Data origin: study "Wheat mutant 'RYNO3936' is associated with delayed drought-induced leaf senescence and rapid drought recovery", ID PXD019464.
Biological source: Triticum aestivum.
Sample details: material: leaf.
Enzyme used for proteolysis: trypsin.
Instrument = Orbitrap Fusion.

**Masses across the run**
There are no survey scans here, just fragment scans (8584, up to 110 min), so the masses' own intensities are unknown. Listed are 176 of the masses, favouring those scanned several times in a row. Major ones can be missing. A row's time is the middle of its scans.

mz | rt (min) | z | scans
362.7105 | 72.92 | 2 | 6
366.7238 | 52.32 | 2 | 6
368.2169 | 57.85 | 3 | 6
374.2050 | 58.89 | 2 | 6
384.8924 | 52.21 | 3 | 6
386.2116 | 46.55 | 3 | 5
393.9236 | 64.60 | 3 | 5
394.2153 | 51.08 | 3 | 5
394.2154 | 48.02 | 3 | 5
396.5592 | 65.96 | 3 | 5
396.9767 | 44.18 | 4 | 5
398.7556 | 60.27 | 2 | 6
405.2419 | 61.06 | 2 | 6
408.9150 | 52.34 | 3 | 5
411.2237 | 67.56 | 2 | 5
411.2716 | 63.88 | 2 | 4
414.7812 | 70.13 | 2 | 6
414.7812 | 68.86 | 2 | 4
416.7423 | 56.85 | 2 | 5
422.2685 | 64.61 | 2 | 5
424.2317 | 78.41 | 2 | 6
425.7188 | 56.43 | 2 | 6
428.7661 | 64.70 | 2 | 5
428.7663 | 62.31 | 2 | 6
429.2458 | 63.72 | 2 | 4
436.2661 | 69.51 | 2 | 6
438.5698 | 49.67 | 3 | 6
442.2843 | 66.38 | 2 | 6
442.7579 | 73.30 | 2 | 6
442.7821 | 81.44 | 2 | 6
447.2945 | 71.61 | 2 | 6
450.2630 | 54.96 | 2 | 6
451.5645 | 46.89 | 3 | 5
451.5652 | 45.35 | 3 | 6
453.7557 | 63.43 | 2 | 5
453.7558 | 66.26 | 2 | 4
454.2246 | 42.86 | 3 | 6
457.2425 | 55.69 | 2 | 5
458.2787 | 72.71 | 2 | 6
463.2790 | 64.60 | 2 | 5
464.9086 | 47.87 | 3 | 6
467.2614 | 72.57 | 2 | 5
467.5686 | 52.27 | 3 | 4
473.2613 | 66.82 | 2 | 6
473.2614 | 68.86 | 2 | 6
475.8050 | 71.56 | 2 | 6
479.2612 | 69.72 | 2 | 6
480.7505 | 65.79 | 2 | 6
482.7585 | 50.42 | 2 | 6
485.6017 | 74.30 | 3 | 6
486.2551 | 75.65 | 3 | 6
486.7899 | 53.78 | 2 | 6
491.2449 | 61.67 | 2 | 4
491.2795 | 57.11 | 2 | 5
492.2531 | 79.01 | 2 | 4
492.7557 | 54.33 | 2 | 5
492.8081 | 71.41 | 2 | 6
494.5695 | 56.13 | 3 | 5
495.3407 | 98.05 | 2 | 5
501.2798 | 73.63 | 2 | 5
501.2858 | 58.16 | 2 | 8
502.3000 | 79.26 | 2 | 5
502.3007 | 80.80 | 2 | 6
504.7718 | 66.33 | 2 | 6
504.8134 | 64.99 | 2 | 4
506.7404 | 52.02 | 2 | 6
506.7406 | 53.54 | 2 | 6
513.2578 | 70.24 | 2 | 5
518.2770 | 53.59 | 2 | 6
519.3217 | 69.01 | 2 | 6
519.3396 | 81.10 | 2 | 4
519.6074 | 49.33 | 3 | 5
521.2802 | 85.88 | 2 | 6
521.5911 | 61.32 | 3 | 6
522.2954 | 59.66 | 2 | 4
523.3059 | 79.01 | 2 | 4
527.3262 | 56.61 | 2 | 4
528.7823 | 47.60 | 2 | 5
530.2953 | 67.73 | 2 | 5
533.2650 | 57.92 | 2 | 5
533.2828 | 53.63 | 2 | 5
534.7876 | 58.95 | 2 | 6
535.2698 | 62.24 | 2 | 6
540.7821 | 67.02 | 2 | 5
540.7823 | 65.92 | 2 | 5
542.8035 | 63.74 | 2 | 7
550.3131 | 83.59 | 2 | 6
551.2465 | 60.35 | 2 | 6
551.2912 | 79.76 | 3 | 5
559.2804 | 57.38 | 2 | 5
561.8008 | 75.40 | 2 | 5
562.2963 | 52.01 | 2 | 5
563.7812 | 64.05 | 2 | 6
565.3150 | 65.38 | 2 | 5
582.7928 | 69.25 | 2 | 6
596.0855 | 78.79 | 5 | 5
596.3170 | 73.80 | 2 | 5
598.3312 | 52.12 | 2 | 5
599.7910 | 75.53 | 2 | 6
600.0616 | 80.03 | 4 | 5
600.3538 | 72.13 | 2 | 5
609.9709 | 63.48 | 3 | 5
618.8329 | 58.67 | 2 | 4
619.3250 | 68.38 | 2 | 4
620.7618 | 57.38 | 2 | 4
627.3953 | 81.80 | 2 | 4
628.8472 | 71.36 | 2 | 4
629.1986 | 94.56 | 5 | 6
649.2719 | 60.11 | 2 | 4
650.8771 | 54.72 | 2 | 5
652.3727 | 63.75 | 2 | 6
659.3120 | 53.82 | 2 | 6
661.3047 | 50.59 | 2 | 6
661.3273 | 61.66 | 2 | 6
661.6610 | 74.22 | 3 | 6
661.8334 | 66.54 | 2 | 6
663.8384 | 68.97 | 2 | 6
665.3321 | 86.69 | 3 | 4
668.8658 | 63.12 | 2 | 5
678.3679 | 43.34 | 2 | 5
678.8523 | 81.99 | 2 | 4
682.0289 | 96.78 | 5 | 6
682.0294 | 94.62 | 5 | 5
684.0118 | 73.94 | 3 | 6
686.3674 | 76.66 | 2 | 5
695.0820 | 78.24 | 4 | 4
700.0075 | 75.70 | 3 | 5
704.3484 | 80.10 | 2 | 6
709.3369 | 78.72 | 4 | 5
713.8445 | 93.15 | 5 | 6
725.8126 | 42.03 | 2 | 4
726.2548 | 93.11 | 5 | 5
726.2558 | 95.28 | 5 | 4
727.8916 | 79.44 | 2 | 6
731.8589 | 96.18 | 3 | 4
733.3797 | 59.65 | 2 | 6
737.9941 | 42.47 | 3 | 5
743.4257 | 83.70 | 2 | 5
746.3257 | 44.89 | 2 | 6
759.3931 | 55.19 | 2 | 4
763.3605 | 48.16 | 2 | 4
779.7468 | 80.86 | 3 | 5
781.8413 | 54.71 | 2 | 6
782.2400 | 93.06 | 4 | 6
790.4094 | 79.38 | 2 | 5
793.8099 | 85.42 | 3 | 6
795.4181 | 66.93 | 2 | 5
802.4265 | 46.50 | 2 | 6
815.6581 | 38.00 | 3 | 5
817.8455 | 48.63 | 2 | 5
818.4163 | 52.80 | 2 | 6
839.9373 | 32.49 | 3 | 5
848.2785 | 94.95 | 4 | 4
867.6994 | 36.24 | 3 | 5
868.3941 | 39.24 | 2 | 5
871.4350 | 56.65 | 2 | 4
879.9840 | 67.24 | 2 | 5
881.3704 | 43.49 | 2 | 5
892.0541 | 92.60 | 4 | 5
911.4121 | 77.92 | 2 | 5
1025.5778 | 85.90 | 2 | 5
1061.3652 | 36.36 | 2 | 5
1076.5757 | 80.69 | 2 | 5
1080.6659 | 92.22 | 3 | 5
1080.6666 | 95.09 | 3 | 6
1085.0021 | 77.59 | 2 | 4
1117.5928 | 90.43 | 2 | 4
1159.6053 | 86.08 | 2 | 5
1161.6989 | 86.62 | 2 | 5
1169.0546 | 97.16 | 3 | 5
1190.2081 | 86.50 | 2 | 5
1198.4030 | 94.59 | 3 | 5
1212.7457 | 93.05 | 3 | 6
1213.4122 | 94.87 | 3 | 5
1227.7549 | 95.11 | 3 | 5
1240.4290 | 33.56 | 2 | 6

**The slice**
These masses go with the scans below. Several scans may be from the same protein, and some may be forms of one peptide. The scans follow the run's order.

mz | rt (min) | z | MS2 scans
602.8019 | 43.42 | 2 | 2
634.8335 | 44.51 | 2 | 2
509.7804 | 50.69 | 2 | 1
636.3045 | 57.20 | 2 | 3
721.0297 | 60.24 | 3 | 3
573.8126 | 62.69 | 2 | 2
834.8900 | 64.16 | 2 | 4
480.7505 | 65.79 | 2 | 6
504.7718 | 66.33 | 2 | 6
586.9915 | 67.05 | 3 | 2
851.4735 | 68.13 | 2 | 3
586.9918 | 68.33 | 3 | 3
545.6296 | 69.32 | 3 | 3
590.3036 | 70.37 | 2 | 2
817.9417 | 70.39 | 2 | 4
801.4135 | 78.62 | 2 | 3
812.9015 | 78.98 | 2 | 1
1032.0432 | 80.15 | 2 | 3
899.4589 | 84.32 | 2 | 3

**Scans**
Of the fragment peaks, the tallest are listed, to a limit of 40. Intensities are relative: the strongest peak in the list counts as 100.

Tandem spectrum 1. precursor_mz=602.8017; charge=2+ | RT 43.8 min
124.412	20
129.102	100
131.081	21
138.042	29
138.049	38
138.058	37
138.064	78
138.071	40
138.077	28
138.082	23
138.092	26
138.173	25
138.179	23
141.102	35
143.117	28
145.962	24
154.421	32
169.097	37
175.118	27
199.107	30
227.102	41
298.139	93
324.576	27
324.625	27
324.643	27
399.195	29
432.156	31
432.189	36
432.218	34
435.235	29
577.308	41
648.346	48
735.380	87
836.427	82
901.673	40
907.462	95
Fragment ions: y1 +R 175.118 | y3 +PY 435.235 | y5 +AA 577.308 | y6 +A 648.346 | y7 +S 735.380 | y8 +T 836.427 | y9 +A 907.462 | b2 +AP 169.097 | b3 +E 298.139 | a2 141.102
Putative peptide: APEATSAAAPYR
How sure: very strong, 99%
From: 40S ribosomal protein S17 (LOC123046228, A0A3B5XY60)

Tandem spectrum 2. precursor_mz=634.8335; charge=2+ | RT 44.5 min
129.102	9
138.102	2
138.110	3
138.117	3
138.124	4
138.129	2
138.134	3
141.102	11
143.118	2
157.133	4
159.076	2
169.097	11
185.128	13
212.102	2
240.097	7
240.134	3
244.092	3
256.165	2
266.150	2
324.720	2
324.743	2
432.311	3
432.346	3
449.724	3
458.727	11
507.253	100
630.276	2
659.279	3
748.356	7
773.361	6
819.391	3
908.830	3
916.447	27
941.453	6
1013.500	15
Fragment ions: y7 748.356 | y8 +A 819.391 | y9 +P 916.447 | y9^2+ 458.727 | y10 +P 1013.500 | y10^2+ 507.253 | b2 +AI 185.128 | b3 +A 256.165 | y6-17 630.276 | y9-18^2+ 449.724 | a2 157.133 | internal-AP-28 141.102 | internal-SA 159.076 | internal-AP 169.097 | internal-APP 266.150
Putative peptide: AIAPPATESAQGR
How sure: strong, 90%
From: EF-hand domain-containing protein (TRAES_3BF030100060CFD_c1, A0A077RUY1)

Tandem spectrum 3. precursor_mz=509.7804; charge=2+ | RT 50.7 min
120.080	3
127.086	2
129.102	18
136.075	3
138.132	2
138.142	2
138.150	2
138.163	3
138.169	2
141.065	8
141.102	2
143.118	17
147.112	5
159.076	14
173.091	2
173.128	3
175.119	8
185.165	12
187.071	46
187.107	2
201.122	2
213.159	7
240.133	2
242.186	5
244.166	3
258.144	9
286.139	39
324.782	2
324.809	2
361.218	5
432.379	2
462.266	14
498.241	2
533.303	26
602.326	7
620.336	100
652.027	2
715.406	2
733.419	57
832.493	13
Fragment ions: y1 +R 175.119 | y3 +VS 361.218 | y4 +T 462.266 | y5 +A 533.303 | y6 +S 620.336 | y7 +L 733.419 | y8 +V 832.493 | b2 +GE 187.071 | b3 +V 286.139 | y6-18 602.326 | y7-18 715.406 | a2 159.076 | a3 258.144 | internal-AT 173.091 | internal-LS-28 173.128 | internal-VL-28 185.165 | internal-VS 187.107 | internal-LS 201.122 | internal-VL 213.159
Putative peptide: GEVLSATVSR
How sure: very strong, 99%
From: Small ribosomal subunit protein cS22 (CFC21_065505, A0A9R1H4G7)

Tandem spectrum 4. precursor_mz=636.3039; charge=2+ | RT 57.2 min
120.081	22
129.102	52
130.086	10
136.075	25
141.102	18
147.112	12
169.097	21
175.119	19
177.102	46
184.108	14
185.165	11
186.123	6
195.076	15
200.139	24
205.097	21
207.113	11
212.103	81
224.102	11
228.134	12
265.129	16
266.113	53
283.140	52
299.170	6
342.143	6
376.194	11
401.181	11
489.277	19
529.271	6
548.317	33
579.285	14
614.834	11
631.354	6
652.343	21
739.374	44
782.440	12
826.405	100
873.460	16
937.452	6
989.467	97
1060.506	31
Fragment ions: y1 +R 175.119 | y3 +NS 376.194 | y4 +I 489.277 | y5 +Y 652.343 | y6 +S 739.374 | y7 +S 826.405 | y8 +Y 989.467 | y9 +A 1060.506 | y10^2+ +P 579.285 | b2 +NP 212.103 | b3 +A 283.140 | b2-17 195.076 | b3-18 265.129 | b3-17 266.113 | a2 184.108 | internal-PA-28 141.102 | internal-PA 169.097 | internal-IN-28 200.139 | internal-IN 228.134 | imm(Y) 136.075
Putative peptide: NPAYSSYINSR
How sure: very strong, 99%
From: Bifunctional inhibitor/plant lipid transfer protein/seed storage helical domain-containing protein (CFC21_011364, A0A9R1DMZ2)

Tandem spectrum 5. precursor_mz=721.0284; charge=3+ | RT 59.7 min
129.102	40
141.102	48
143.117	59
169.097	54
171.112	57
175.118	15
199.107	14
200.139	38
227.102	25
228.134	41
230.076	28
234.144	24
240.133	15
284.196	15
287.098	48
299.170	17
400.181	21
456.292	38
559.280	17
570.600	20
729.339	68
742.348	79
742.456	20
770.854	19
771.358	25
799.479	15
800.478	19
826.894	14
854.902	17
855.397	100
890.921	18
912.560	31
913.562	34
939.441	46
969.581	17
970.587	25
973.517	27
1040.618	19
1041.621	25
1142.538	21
Fragment ions: y2 +SK 234.144 | y7 729.339 | y14^2+ 742.348 | y16^2+ +PE 855.397 | y17^2+ +A 890.921 | y18^2+ +P 939.441 | b2 +AV 171.112 | b3 +I 284.196 | y1-18 129.102 | a2 143.117 | internal-PAA 240.133
Putative peptide: AVIPAPEPAAEEEKPPADDSK
How sure: strong, 90%
From: Remorin C-terminal domain-containing protein (CAMPLR22A2D_LOCUS3692, A0A9R1JH54)

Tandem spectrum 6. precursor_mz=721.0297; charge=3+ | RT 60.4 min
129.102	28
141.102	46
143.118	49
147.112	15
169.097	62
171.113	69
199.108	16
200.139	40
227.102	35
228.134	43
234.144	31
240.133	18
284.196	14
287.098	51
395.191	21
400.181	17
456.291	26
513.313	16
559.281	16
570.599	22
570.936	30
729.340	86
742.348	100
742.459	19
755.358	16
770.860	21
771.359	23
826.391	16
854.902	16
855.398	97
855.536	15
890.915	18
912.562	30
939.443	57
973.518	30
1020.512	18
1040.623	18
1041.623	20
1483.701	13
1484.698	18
The same precursor as scan 5. Recurring here: that scan's b2, b3, y2, y7, y14^2+, y16^2+, y17^2+ and y18^2+.
Fragment ions: y1 +K 147.112 | y2 +S 234.144 | y7 729.340 | y14 1483.701 | y14^2+ 742.348 | y16^2+ +PE 855.398 | y17^2+ +A 890.915 | y18^2+ +P 939.443 | b2 +AV 171.113 | b3 +I 284.196 | y1-18 129.102 | a2 143.118 | internal-PA-28 141.102 | internal-PA 169.097 | internal-PE-28 199.108 | internal-PE 227.102 | internal-PAA 240.133 | internal-PAPE 395.191 | y14 M+1 1484.698
Putative peptide: AVIPAPEPAAEEEKPPADDSK
How sure: strong, 90%
From: Remorin C-terminal domain-containing protein (CAMPLR22A2D_LOCUS3692, A0A9R1JH54)

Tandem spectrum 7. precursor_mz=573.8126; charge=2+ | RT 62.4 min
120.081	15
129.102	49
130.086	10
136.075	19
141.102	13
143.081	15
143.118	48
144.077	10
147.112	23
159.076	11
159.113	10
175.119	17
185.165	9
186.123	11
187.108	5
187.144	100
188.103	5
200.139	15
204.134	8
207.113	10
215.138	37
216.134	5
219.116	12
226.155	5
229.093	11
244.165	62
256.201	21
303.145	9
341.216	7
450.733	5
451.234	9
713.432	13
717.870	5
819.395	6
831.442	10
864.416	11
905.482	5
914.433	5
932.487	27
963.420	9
Fragment ions: y1 +K 147.112 | y2 +P 244.165 | y8 831.442 | y9 +T 932.487 | b2 +TL 215.138 | y1-18 129.102 | y1-17 130.086 | y2-18 226.155 | a2 187.144 | internal-GIAV 341.216
Putative peptide: TLTSC[Carbamidomethyl]GIAVPK
How sure: strong, 90%
From: Bifunctional inhibitor/plant lipid transfer protein/seed storage helical domain-containing protein (CFC21_011364, A0A9R1DMZ2)

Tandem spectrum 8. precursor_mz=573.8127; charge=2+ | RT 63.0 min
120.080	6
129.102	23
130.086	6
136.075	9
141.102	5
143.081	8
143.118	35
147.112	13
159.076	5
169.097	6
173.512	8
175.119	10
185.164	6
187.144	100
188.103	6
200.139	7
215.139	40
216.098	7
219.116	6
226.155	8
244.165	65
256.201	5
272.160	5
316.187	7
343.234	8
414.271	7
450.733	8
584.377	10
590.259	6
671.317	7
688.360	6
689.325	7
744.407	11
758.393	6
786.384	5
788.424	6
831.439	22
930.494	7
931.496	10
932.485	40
Same precursor as scan 7. Recurring here: scan 7's b2, y1, y2, y8 and y9.
Fragment ions: y1 +K 147.112 | y2 +P 244.165 | y3 +V 343.234 | y4 +A 414.271 | y6 +GI 584.377 | y7 +C[Carbamidomethyl] 744.407 | y8 +S 831.439 | y9 +T 932.485 | b2 +TL 215.139 | b3 +T 316.187 | y1-18 129.102 | y1-17 130.086 | y2-18 226.155 | b8-18 786.384 | a2 187.144
Putative peptide: TLTSC[Carbamidomethyl]GIAVPK
How sure: very strong, 99%
From: Bifunctional inhibitor/plant lipid transfer protein/seed storage helical domain-containing protein (CFC21_011364, A0A9R1DMZ2)

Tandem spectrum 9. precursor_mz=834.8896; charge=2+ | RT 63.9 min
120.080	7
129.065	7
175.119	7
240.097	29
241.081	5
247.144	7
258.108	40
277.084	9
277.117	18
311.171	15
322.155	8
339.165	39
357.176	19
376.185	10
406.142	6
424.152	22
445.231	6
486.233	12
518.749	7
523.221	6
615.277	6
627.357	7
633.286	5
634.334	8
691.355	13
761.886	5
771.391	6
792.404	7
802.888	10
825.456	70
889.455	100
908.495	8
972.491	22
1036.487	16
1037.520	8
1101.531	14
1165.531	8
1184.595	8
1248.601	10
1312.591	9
Fragment ions: y1 +R 175.119 | y2 +M[Oxidation] 322.155 | y6 634.334 | y7 +G 691.355 | y8 +T 792.404 | y9 +P 889.455 | y9^2+ 445.231 | y10 +M[Oxidation] 1036.487 | y10^2+ 518.749 | y11 +E 1165.531 | y12 +F 1312.591 | b2 +EQ 258.108 | b3 +V 357.176 | b5 +FE 633.286 | y7-64 627.357 | y9-64 825.456 | y10-64 972.491 | y11-64 1101.531 | y12-64 1248.601 | b2-18 240.097 | b2-17 241.081 | b3-18 339.165 | b4-18 486.233 | b5-18 615.277 | precursor-64^2+ 802.888 | internal-GA 129.065 | internal-VF 247.144 | internal-EM[Oxidation] 277.084 | internal-FE 277.117 | internal-VFE 376.185 | internal-FEM[Oxidation]-18 406.142 | internal-FEM[Oxidation] 424.152 | internal-VFEM[Oxidation] 523.221 | imm(F) 120.080
Putative peptide: EQVFEM[Oxidation]PTGGAAIM[Oxidation]R
How sure: very strong, 99%
From: Photosystem I reaction center subunit II, chloroplastic (CFC21_068363, A0A9R1KPK5)

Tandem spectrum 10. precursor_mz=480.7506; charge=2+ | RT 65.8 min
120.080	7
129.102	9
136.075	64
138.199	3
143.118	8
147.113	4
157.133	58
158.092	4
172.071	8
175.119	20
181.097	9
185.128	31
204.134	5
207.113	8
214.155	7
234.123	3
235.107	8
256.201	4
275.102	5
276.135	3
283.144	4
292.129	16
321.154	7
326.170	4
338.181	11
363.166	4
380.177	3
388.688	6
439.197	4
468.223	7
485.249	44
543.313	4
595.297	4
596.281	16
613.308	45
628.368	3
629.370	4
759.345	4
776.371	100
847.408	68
Fragment ions: y1 +R 175.119 | y2 +Y 338.181 | y3 +F 485.249 | y4 +Q 613.308 | y5 +Y 776.371 | y5^2+ 388.688 | y6 +A 847.408 | b2 +IA 185.128 | y1-17 158.092 | y2-17 321.154 | y3-17 468.223 | y4-18 595.297 | y4-17 596.281 | y5-17 759.345 | y5-17^2+ 380.177 | a2 157.133 | internal-AY-28 207.113 | internal-AY 235.107 | internal-QF 276.135 | internal-YQ 292.129 | internal-AYQ 363.166 | internal-YQF 439.197 | imm(F) 120.080 | imm(Y) 136.075
Putative peptide: IAYQFYR
How sure: very strong, 99%
From: Photosystem I reaction center subunit II, chloroplastic (CFC21_068363, A0A9R1KPK5)

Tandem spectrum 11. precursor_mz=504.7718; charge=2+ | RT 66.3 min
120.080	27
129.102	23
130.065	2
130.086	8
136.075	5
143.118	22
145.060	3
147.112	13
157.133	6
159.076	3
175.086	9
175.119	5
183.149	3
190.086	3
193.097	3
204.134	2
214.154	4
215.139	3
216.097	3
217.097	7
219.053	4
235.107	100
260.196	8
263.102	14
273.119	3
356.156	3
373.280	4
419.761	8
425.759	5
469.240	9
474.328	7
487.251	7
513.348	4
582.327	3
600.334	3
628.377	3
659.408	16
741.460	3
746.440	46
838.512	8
Fragment ions: y1 +K 147.112 | y2 +I 260.196 | y3 +L 373.280 | y4 +T 474.328 | y6 +GQ 659.408 | y7 +S 746.440 | b2 +DF 263.102 | y1-18 129.102 | y1-17 130.086 | a2 235.107 | internal-SG 145.060 | internal-TL 215.139 | internal-SGQ 273.119 | imm(F) 120.080
Putative peptide: DFSGQTLIK
How sure: very strong, 99%
From: Thylakoid lumenal 15 kDa protein 1, chloroplastic (CFC21_033827, A0A9R1F2Y1)

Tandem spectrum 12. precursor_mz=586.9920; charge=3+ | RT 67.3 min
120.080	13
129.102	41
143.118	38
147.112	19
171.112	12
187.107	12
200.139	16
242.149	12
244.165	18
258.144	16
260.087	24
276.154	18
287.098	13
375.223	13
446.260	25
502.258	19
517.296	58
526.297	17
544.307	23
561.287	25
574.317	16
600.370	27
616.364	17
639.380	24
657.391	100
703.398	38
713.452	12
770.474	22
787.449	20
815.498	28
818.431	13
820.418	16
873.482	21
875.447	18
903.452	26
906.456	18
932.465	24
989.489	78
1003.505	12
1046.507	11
Fragment ions: y1 +K 147.112 | y2 +E 276.154 | y3 +V 375.223 | y4 +A 446.260 | y5 +A 517.296 | y6 +V 616.364 | y7 +S 703.398 | y8 +D 818.431 | y9 +G 875.447 | y10 +G 932.465 | y11 +G 989.489 | b5 544.307 | b6 +I 657.391 | b7 +I 770.474 | y1-18 129.102 | y2-18 258.144 | b5-18 526.297 | b6-18 639.380 | internal-IG-28 143.118 | internal-IG 171.112 | internal-SV 187.107 | internal-VAA 242.149 | internal-GDS 260.087 | internal-GGGD 287.098
Putative peptide: [Carbamidomethyl]-KGVTTIIGGGDSVAAVEK
How sure: moderate, 75%
From: Phosphoglycerate kinase, chloroplastic (P12782), if the peptide is right

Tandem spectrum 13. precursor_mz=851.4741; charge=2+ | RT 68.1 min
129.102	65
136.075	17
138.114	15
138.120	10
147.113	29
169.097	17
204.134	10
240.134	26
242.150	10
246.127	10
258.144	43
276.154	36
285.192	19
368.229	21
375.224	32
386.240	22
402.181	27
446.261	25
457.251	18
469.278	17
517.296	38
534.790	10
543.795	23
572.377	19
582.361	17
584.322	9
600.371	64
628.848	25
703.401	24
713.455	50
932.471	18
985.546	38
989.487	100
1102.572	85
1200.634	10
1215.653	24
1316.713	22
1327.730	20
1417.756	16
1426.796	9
Fragment ions: y1 +K 147.113 | y2 +E 276.154 | y3 +V 375.224 | y4 +A 446.261 | y5 +A 517.296 | y7 +SV 703.401 | y10 +GGD 932.471 | y11 +G 989.487 | y12 +I 1102.572 | y13 +I 1215.653 | y14 +T 1316.713 | y15 +T 1417.756 | b3 +KGV 285.192 | b4 +T 386.240 | b6 +TI 600.371 | b7 +I 713.455 | b12^2+ 543.795 | b14^2+ +VA 628.848 | b15 +A 1327.730 | b16 +V 1426.796 | y1-18 129.102 | y2-18 258.144 | b2-17 169.097 | b4-18 368.229 | b5-18 469.278 | b6-18 582.361 | b12-18^2+ 534.790 | b13-18^2+ 584.322 | a6 572.377 | internal-VAA 242.150
Putative peptide: KGVTTIIGGGDSVAAVEK
How sure: very strong, 99%
From: Phosphoglycerate kinase, chloroplastic (P12782)

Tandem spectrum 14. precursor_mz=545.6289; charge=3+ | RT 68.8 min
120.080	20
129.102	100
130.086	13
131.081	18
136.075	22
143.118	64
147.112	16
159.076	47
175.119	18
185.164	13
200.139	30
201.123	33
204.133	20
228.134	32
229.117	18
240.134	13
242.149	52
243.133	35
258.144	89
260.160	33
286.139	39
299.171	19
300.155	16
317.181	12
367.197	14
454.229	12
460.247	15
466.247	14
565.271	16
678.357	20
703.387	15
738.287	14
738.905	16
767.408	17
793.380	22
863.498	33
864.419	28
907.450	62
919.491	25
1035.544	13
Fragment ions: y1 +K 147.112 | y2 +G 204.133 | y3 +Y 367.197 | y8 907.450 | y8^2+ 454.229 | y9 +K 1035.544 | y13^2+ 703.387 | y14^2+ +A 738.905 | b2 +TG 159.076 | y1-18 129.102 | y1-17 130.086 | a2 131.081 | internal-GSL-18 240.134 | internal-GSL 258.144 | imm(Y) 136.075
Putative peptide: TGAGSLLKPLNSEYGK
How sure: very strong, 99%
From: Photosystem II reaction center protein H (psbH, P69555)

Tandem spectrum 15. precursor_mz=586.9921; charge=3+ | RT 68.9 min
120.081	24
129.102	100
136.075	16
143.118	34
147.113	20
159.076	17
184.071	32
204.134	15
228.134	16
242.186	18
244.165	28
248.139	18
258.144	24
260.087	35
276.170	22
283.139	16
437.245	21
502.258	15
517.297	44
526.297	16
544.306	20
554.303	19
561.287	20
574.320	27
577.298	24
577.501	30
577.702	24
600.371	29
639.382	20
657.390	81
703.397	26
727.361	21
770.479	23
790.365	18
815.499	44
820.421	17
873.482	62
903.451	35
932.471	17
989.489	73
Fragment ions: nothing assigned
Putative peptide: not identified

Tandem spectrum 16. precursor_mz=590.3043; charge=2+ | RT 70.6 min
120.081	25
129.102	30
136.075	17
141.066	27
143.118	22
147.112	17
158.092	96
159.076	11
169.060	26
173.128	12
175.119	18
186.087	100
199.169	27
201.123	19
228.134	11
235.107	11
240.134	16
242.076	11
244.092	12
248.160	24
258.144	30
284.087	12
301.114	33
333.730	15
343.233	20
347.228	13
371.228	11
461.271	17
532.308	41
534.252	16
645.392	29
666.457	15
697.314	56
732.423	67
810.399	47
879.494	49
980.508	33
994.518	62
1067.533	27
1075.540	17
Fragment ions: y1 +K 147.112 | y2 +T 248.160 | y3 +V 347.228 | y4 +N 461.271 | y5 +A 532.308 | y6 +L 645.392 | y7 +S 732.423 | y8 +F 879.494 | y9 +D 994.518 | b2 +NA 186.087 | b3 +D 301.114 | y1-18 129.102 | y5-17^2+ 258.144 | b2-17 169.060 | b3-17 284.087 | a2 158.092 | internal-FS 235.107 | imm(F) 120.081
Putative peptide: NADFSLANVTK
How sure: very strong, 99%
From: Thylakoid lumenal 15 kDa protein 1, chloroplastic (CFC21_033827, A0A9R1F2Y1)
Likely interfering peptide: ISGLIYEETR (2+, m/z 590.81): y1 175.119 | b2 201.123 | b4 371.228 | y4 534.252 | y5 697.314 | y6 810.399 | y8 980.508 | y9 1067.533

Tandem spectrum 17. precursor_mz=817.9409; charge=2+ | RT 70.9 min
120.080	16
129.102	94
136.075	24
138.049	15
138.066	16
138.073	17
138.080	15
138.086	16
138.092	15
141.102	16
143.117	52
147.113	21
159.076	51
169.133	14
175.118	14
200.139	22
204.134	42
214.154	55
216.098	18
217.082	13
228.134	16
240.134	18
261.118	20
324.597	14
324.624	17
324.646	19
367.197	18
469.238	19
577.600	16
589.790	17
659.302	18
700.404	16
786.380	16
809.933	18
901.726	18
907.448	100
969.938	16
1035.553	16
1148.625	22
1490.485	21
The same neutral mass as scan 14, in a different charge state, but 2 min later. Recurring here: scan 14's b2, y1, y2, y3, y8 and y9.
Fragment ions: y1 +K 147.113 | y2 +G 204.134 | y3 +Y 367.197 | y8 907.448 | y9 +K 1035.553 | y10 +L 1148.625 | b2 +TG 159.076 | y1-18 129.102 | b6-18 469.238 | internal-AGS 216.098 | imm(Y) 136.075
Putative peptide: TGAGSLLKPLNSEYGK
How sure: strong, 90%
From: Photosystem II reaction center protein H (psbH, P69555)

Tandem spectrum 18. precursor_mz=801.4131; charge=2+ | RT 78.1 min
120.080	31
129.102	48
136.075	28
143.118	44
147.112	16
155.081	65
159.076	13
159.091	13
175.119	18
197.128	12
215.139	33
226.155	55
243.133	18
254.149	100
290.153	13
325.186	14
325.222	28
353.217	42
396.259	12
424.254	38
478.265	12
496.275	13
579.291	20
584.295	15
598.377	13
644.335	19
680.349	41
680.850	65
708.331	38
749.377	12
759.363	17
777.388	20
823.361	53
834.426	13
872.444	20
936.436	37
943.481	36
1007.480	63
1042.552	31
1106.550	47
Fragment ions: y1 +R 175.119 | y5 579.291 | y6 +E 708.331 | y7 +D 823.361 | y8 +L 936.436 | y9 +A 1007.480 | y10 +V 1106.550 | y13^2+ +PGV 680.349 | b2 +EL 243.133 | b5 +PGV 496.275 | y6-64 644.335 | y7-64 759.363 | y8-64 872.444 | y9-64 943.481 | y10-64 1042.552 | b5-18 478.265 | a2 215.139 | internal-PGV 254.149 | internal-PGVV 353.217 | internal-PGVVA 424.254 | y13^2+ M+1 680.850
Putative peptide: ELPGVVALDEGVM[Oxidation]TR
How sure: very strong, 99%
From: Phosphoglycerate kinase, chloroplastic (P12782)

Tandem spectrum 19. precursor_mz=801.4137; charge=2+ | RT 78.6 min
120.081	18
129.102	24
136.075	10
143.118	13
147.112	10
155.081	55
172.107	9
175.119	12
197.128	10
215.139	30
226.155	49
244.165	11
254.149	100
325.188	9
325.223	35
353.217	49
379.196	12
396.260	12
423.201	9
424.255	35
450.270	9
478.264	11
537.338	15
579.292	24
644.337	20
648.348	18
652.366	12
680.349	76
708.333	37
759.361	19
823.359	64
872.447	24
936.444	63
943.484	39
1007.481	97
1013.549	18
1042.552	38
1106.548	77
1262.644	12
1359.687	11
Same precursor as scan 18. Shared peaks include that scan's y1, y5, y6, y7, y8, y9, y10 and y13^2+.
Fragment ions: y1 +R 175.119 | y3 +M[Oxidation]T 423.201 | y5 +GV 579.292 | y6 +E 708.333 | y7 +D 823.359 | y8 +L 936.444 | y9 +A 1007.481 | y10 +V 1106.548 | y12 +GV 1262.644 | y13 +P 1359.687 | y13^2+ 680.349 | y6-64 644.337 | y7-64 759.361 | y8-64 872.447 | y9-64 943.484 | y10-64 1042.552 | y13-64^2+ 648.348 | b4-18 379.196 | b5-18 478.264 | a2 215.139 | internal-PG 155.081 | internal-PGV 254.149 | internal-PGVV 353.217 | internal-PGVVA 424.255 | internal-PGVVAL 537.338
Putative peptide: ELPGVVALDEGVM[Oxidation]TR
How sure: very strong, 99%
From: Phosphoglycerate kinase, chloroplastic (P12782)

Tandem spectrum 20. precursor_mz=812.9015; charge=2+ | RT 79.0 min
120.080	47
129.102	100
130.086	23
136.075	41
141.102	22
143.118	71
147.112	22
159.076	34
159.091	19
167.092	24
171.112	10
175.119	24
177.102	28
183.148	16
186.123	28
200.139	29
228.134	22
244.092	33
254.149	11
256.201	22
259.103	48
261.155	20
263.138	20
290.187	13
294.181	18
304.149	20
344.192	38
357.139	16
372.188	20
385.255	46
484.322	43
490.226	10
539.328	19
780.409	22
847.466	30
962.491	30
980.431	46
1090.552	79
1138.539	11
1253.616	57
Fragment ions: y1 +R 175.119 | y3 +PL 385.255 | y4 +V 484.322 | y7 +FTD 847.466 | y8 +D 962.491 | y10 +GA 1090.552 | y11 +Y 1253.616 | b3 +GSN 259.103 | b4 +I 372.188 | a4 344.192 | internal-GAD 244.092 | imm(F) 120.080 | imm(Y) 136.075
Putative peptide: GSNIYGADFTDVPLR
How sure: very strong, 99%
From: Thylakoid lumenal 15 kDa protein 1, chloroplastic (CFC21_033827, A0A9R1F2Y1)

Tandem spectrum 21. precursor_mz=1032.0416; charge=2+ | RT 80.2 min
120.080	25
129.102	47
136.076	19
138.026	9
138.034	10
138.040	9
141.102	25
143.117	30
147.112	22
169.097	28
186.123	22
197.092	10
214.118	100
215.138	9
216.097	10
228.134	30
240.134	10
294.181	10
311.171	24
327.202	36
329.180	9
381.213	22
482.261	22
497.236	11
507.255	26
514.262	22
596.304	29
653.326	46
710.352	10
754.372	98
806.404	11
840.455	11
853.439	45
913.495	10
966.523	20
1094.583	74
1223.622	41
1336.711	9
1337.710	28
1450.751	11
Fragment ions: y1 +K 147.112 | y2 +F 294.181 | y3 +S 381.213 | y4 +T 482.261 | y5 +N 596.304 | y6 +G 653.326 | y7 +T 754.372 | y8 +V 853.439 | y9 +L 966.523 | y11 +GA 1094.583 | y12 +E 1223.622 | y13 +L 1336.711 | y14 +N 1450.751 | b2 +VN 214.118 | b3 +L 327.202 | b8 840.455 | y1-18 129.102 | b2-17 197.092 | b7-17 710.352 | a2 186.123 | internal-LT 215.138 | internal-TN 216.097 | internal-NL 228.134 | internal-NLT-18 311.171 | internal-NLT 329.180 | imm(F) 120.080
Putative peptide: VNLTNANLEGALVTGNTSFK
How sure: very strong, 99%
From: Thylakoid lumenal 15 kDa protein 1, chloroplastic (CFC21_033827, A0A9R1F2Y1)

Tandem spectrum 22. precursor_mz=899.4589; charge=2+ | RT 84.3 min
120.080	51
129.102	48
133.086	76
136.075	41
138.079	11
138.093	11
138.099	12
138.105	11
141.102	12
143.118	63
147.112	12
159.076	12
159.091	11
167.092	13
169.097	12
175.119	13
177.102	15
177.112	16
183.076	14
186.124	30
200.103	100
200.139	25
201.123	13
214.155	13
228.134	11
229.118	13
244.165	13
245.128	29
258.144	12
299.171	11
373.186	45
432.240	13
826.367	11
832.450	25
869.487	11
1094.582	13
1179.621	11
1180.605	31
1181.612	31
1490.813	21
Fragment ions: y1 +K 147.112 | y2 +P 244.165 | y4 +TS 432.240 | y7 +ITW 832.450 | y9 +YV 1094.582 | b2 +AQ 200.103 | b3 +V 299.171 | b10 1180.605 | y1-18 129.102 | b2-17 183.076 | imm(F) 120.080 | imm(Y) 136.075 | imm(W) 159.091 | b10 M+1 1181.612
Putative peptide: AQVEEFYVITWTSPK
How sure: very strong, 99%
From: Photosystem I reaction center subunit II, chloroplastic (CFC21_068363, A0A9R1KPK5)

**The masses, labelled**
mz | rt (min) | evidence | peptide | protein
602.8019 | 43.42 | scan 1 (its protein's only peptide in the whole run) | APEATSAAAPYR | 40S ribosomal protein S17 (A0A3B5XY60) (rests on one peptide)
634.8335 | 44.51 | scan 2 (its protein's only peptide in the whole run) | AIAPPATESAQGR | EF-hand domain-containing protein (A0A077RUY1) (rests on one peptide)
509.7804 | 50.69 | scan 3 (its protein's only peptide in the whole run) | GEVLSATVSR | Small ribosomal subunit protein cS22 (A0A9R1H4G7) (rests on one peptide)
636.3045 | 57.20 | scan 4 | NPAYSSYINSR | Bifunctional inhibitor/plant lipid transfer protein/seed storage helical domain-containing protein (A0A9R1DMZ2)
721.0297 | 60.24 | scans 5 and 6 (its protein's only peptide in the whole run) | AVIPAPEPAAEEEKPPADDSK | Remorin C-terminal domain-containing protein (A0A9R1JH54) (rests on one peptide)
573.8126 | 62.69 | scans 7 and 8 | TLTSC[Carbamidomethyl]GIAVPK | Bifunctional inhibitor/plant lipid transfer protein/seed storage helical domain-containing protein (A0A9R1DMZ2)
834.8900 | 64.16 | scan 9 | EQVFEM[Oxidation]PTGGAAIM[Oxidation]R | Photosystem I reaction center subunit II, chloroplastic (A0A9R1KPK5)
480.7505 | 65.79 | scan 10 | IAYQFYR | Photosystem I reaction center subunit II, chloroplastic (A0A9R1KPK5)
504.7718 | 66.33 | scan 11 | DFSGQTLIK | Thylakoid lumenal 15 kDa protein 1, chloroplastic (A0A9R1F2Y1)
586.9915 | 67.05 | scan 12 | [Carbamidomethyl]-KGVTTIIGGGDSVAAVEK (uncertain) | Phosphoglycerate kinase, chloroplastic (P12782), if the peptide is right
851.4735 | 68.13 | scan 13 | KGVTTIIGGGDSVAAVEK | Phosphoglycerate kinase, chloroplastic (P12782)
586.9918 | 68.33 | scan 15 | not assigned | -
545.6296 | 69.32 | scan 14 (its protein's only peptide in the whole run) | TGAGSLLKPLNSEYGK | psbH (rests on one peptide)
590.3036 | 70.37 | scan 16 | NADFSLANVTK | Thylakoid lumenal 15 kDa protein 1, chloroplastic (A0A9R1F2Y1)
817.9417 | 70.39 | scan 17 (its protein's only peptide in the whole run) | TGAGSLLKPLNSEYGK | psbH (rests on one peptide)
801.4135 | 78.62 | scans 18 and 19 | ELPGVVALDEGVM[Oxidation]TR | Phosphoglycerate kinase, chloroplastic (P12782)
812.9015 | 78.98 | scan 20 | GSNIYGADFTDVPLR | Thylakoid lumenal 15 kDa protein 1, chloroplastic (A0A9R1F2Y1)
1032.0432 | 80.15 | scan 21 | VNLTNANLEGALVTGNTSFK | Thylakoid lumenal 15 kDa protein 1, chloroplastic (A0A9R1F2Y1)
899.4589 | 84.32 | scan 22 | AQVEEFYVITWTSPK | Photosystem I reaction center subunit II, chloroplastic (A0A9R1KPK5)

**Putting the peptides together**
- Scans 4, 7 and 8: 2 peptides of Bifunctional inhibitor/plant lipid transfer protein/seed storage helical domain-containing protein (CFC21_011364, A0A9R1DMZ2). These scans cover residues 65-75 and 80-90 of its 91 residues.
- Scans 9, 10 and 22: 3 peptides of Photosystem I reaction center subunit II, chloroplastic (CFC21_068363, A0A9R1KPK5). These scans cover residues 89-118 and 145-151 of its 205 residues.
- Scans 11, 16, 20 and 21: 4 peptides of Thylakoid lumenal 15 kDa protein 1, chloroplastic (CFC21_033827, A0A9R1F2Y1). These scans cover residues 77-85 and 125-170 of its 199 residues.
- Scans 13, 18 and 19: 2 peptides of Phosphoglycerate kinase, chloroplastic (P12782). These scans cover residues 420-437 and 462-476 of its 480 residues. Scan 12 may belong here too.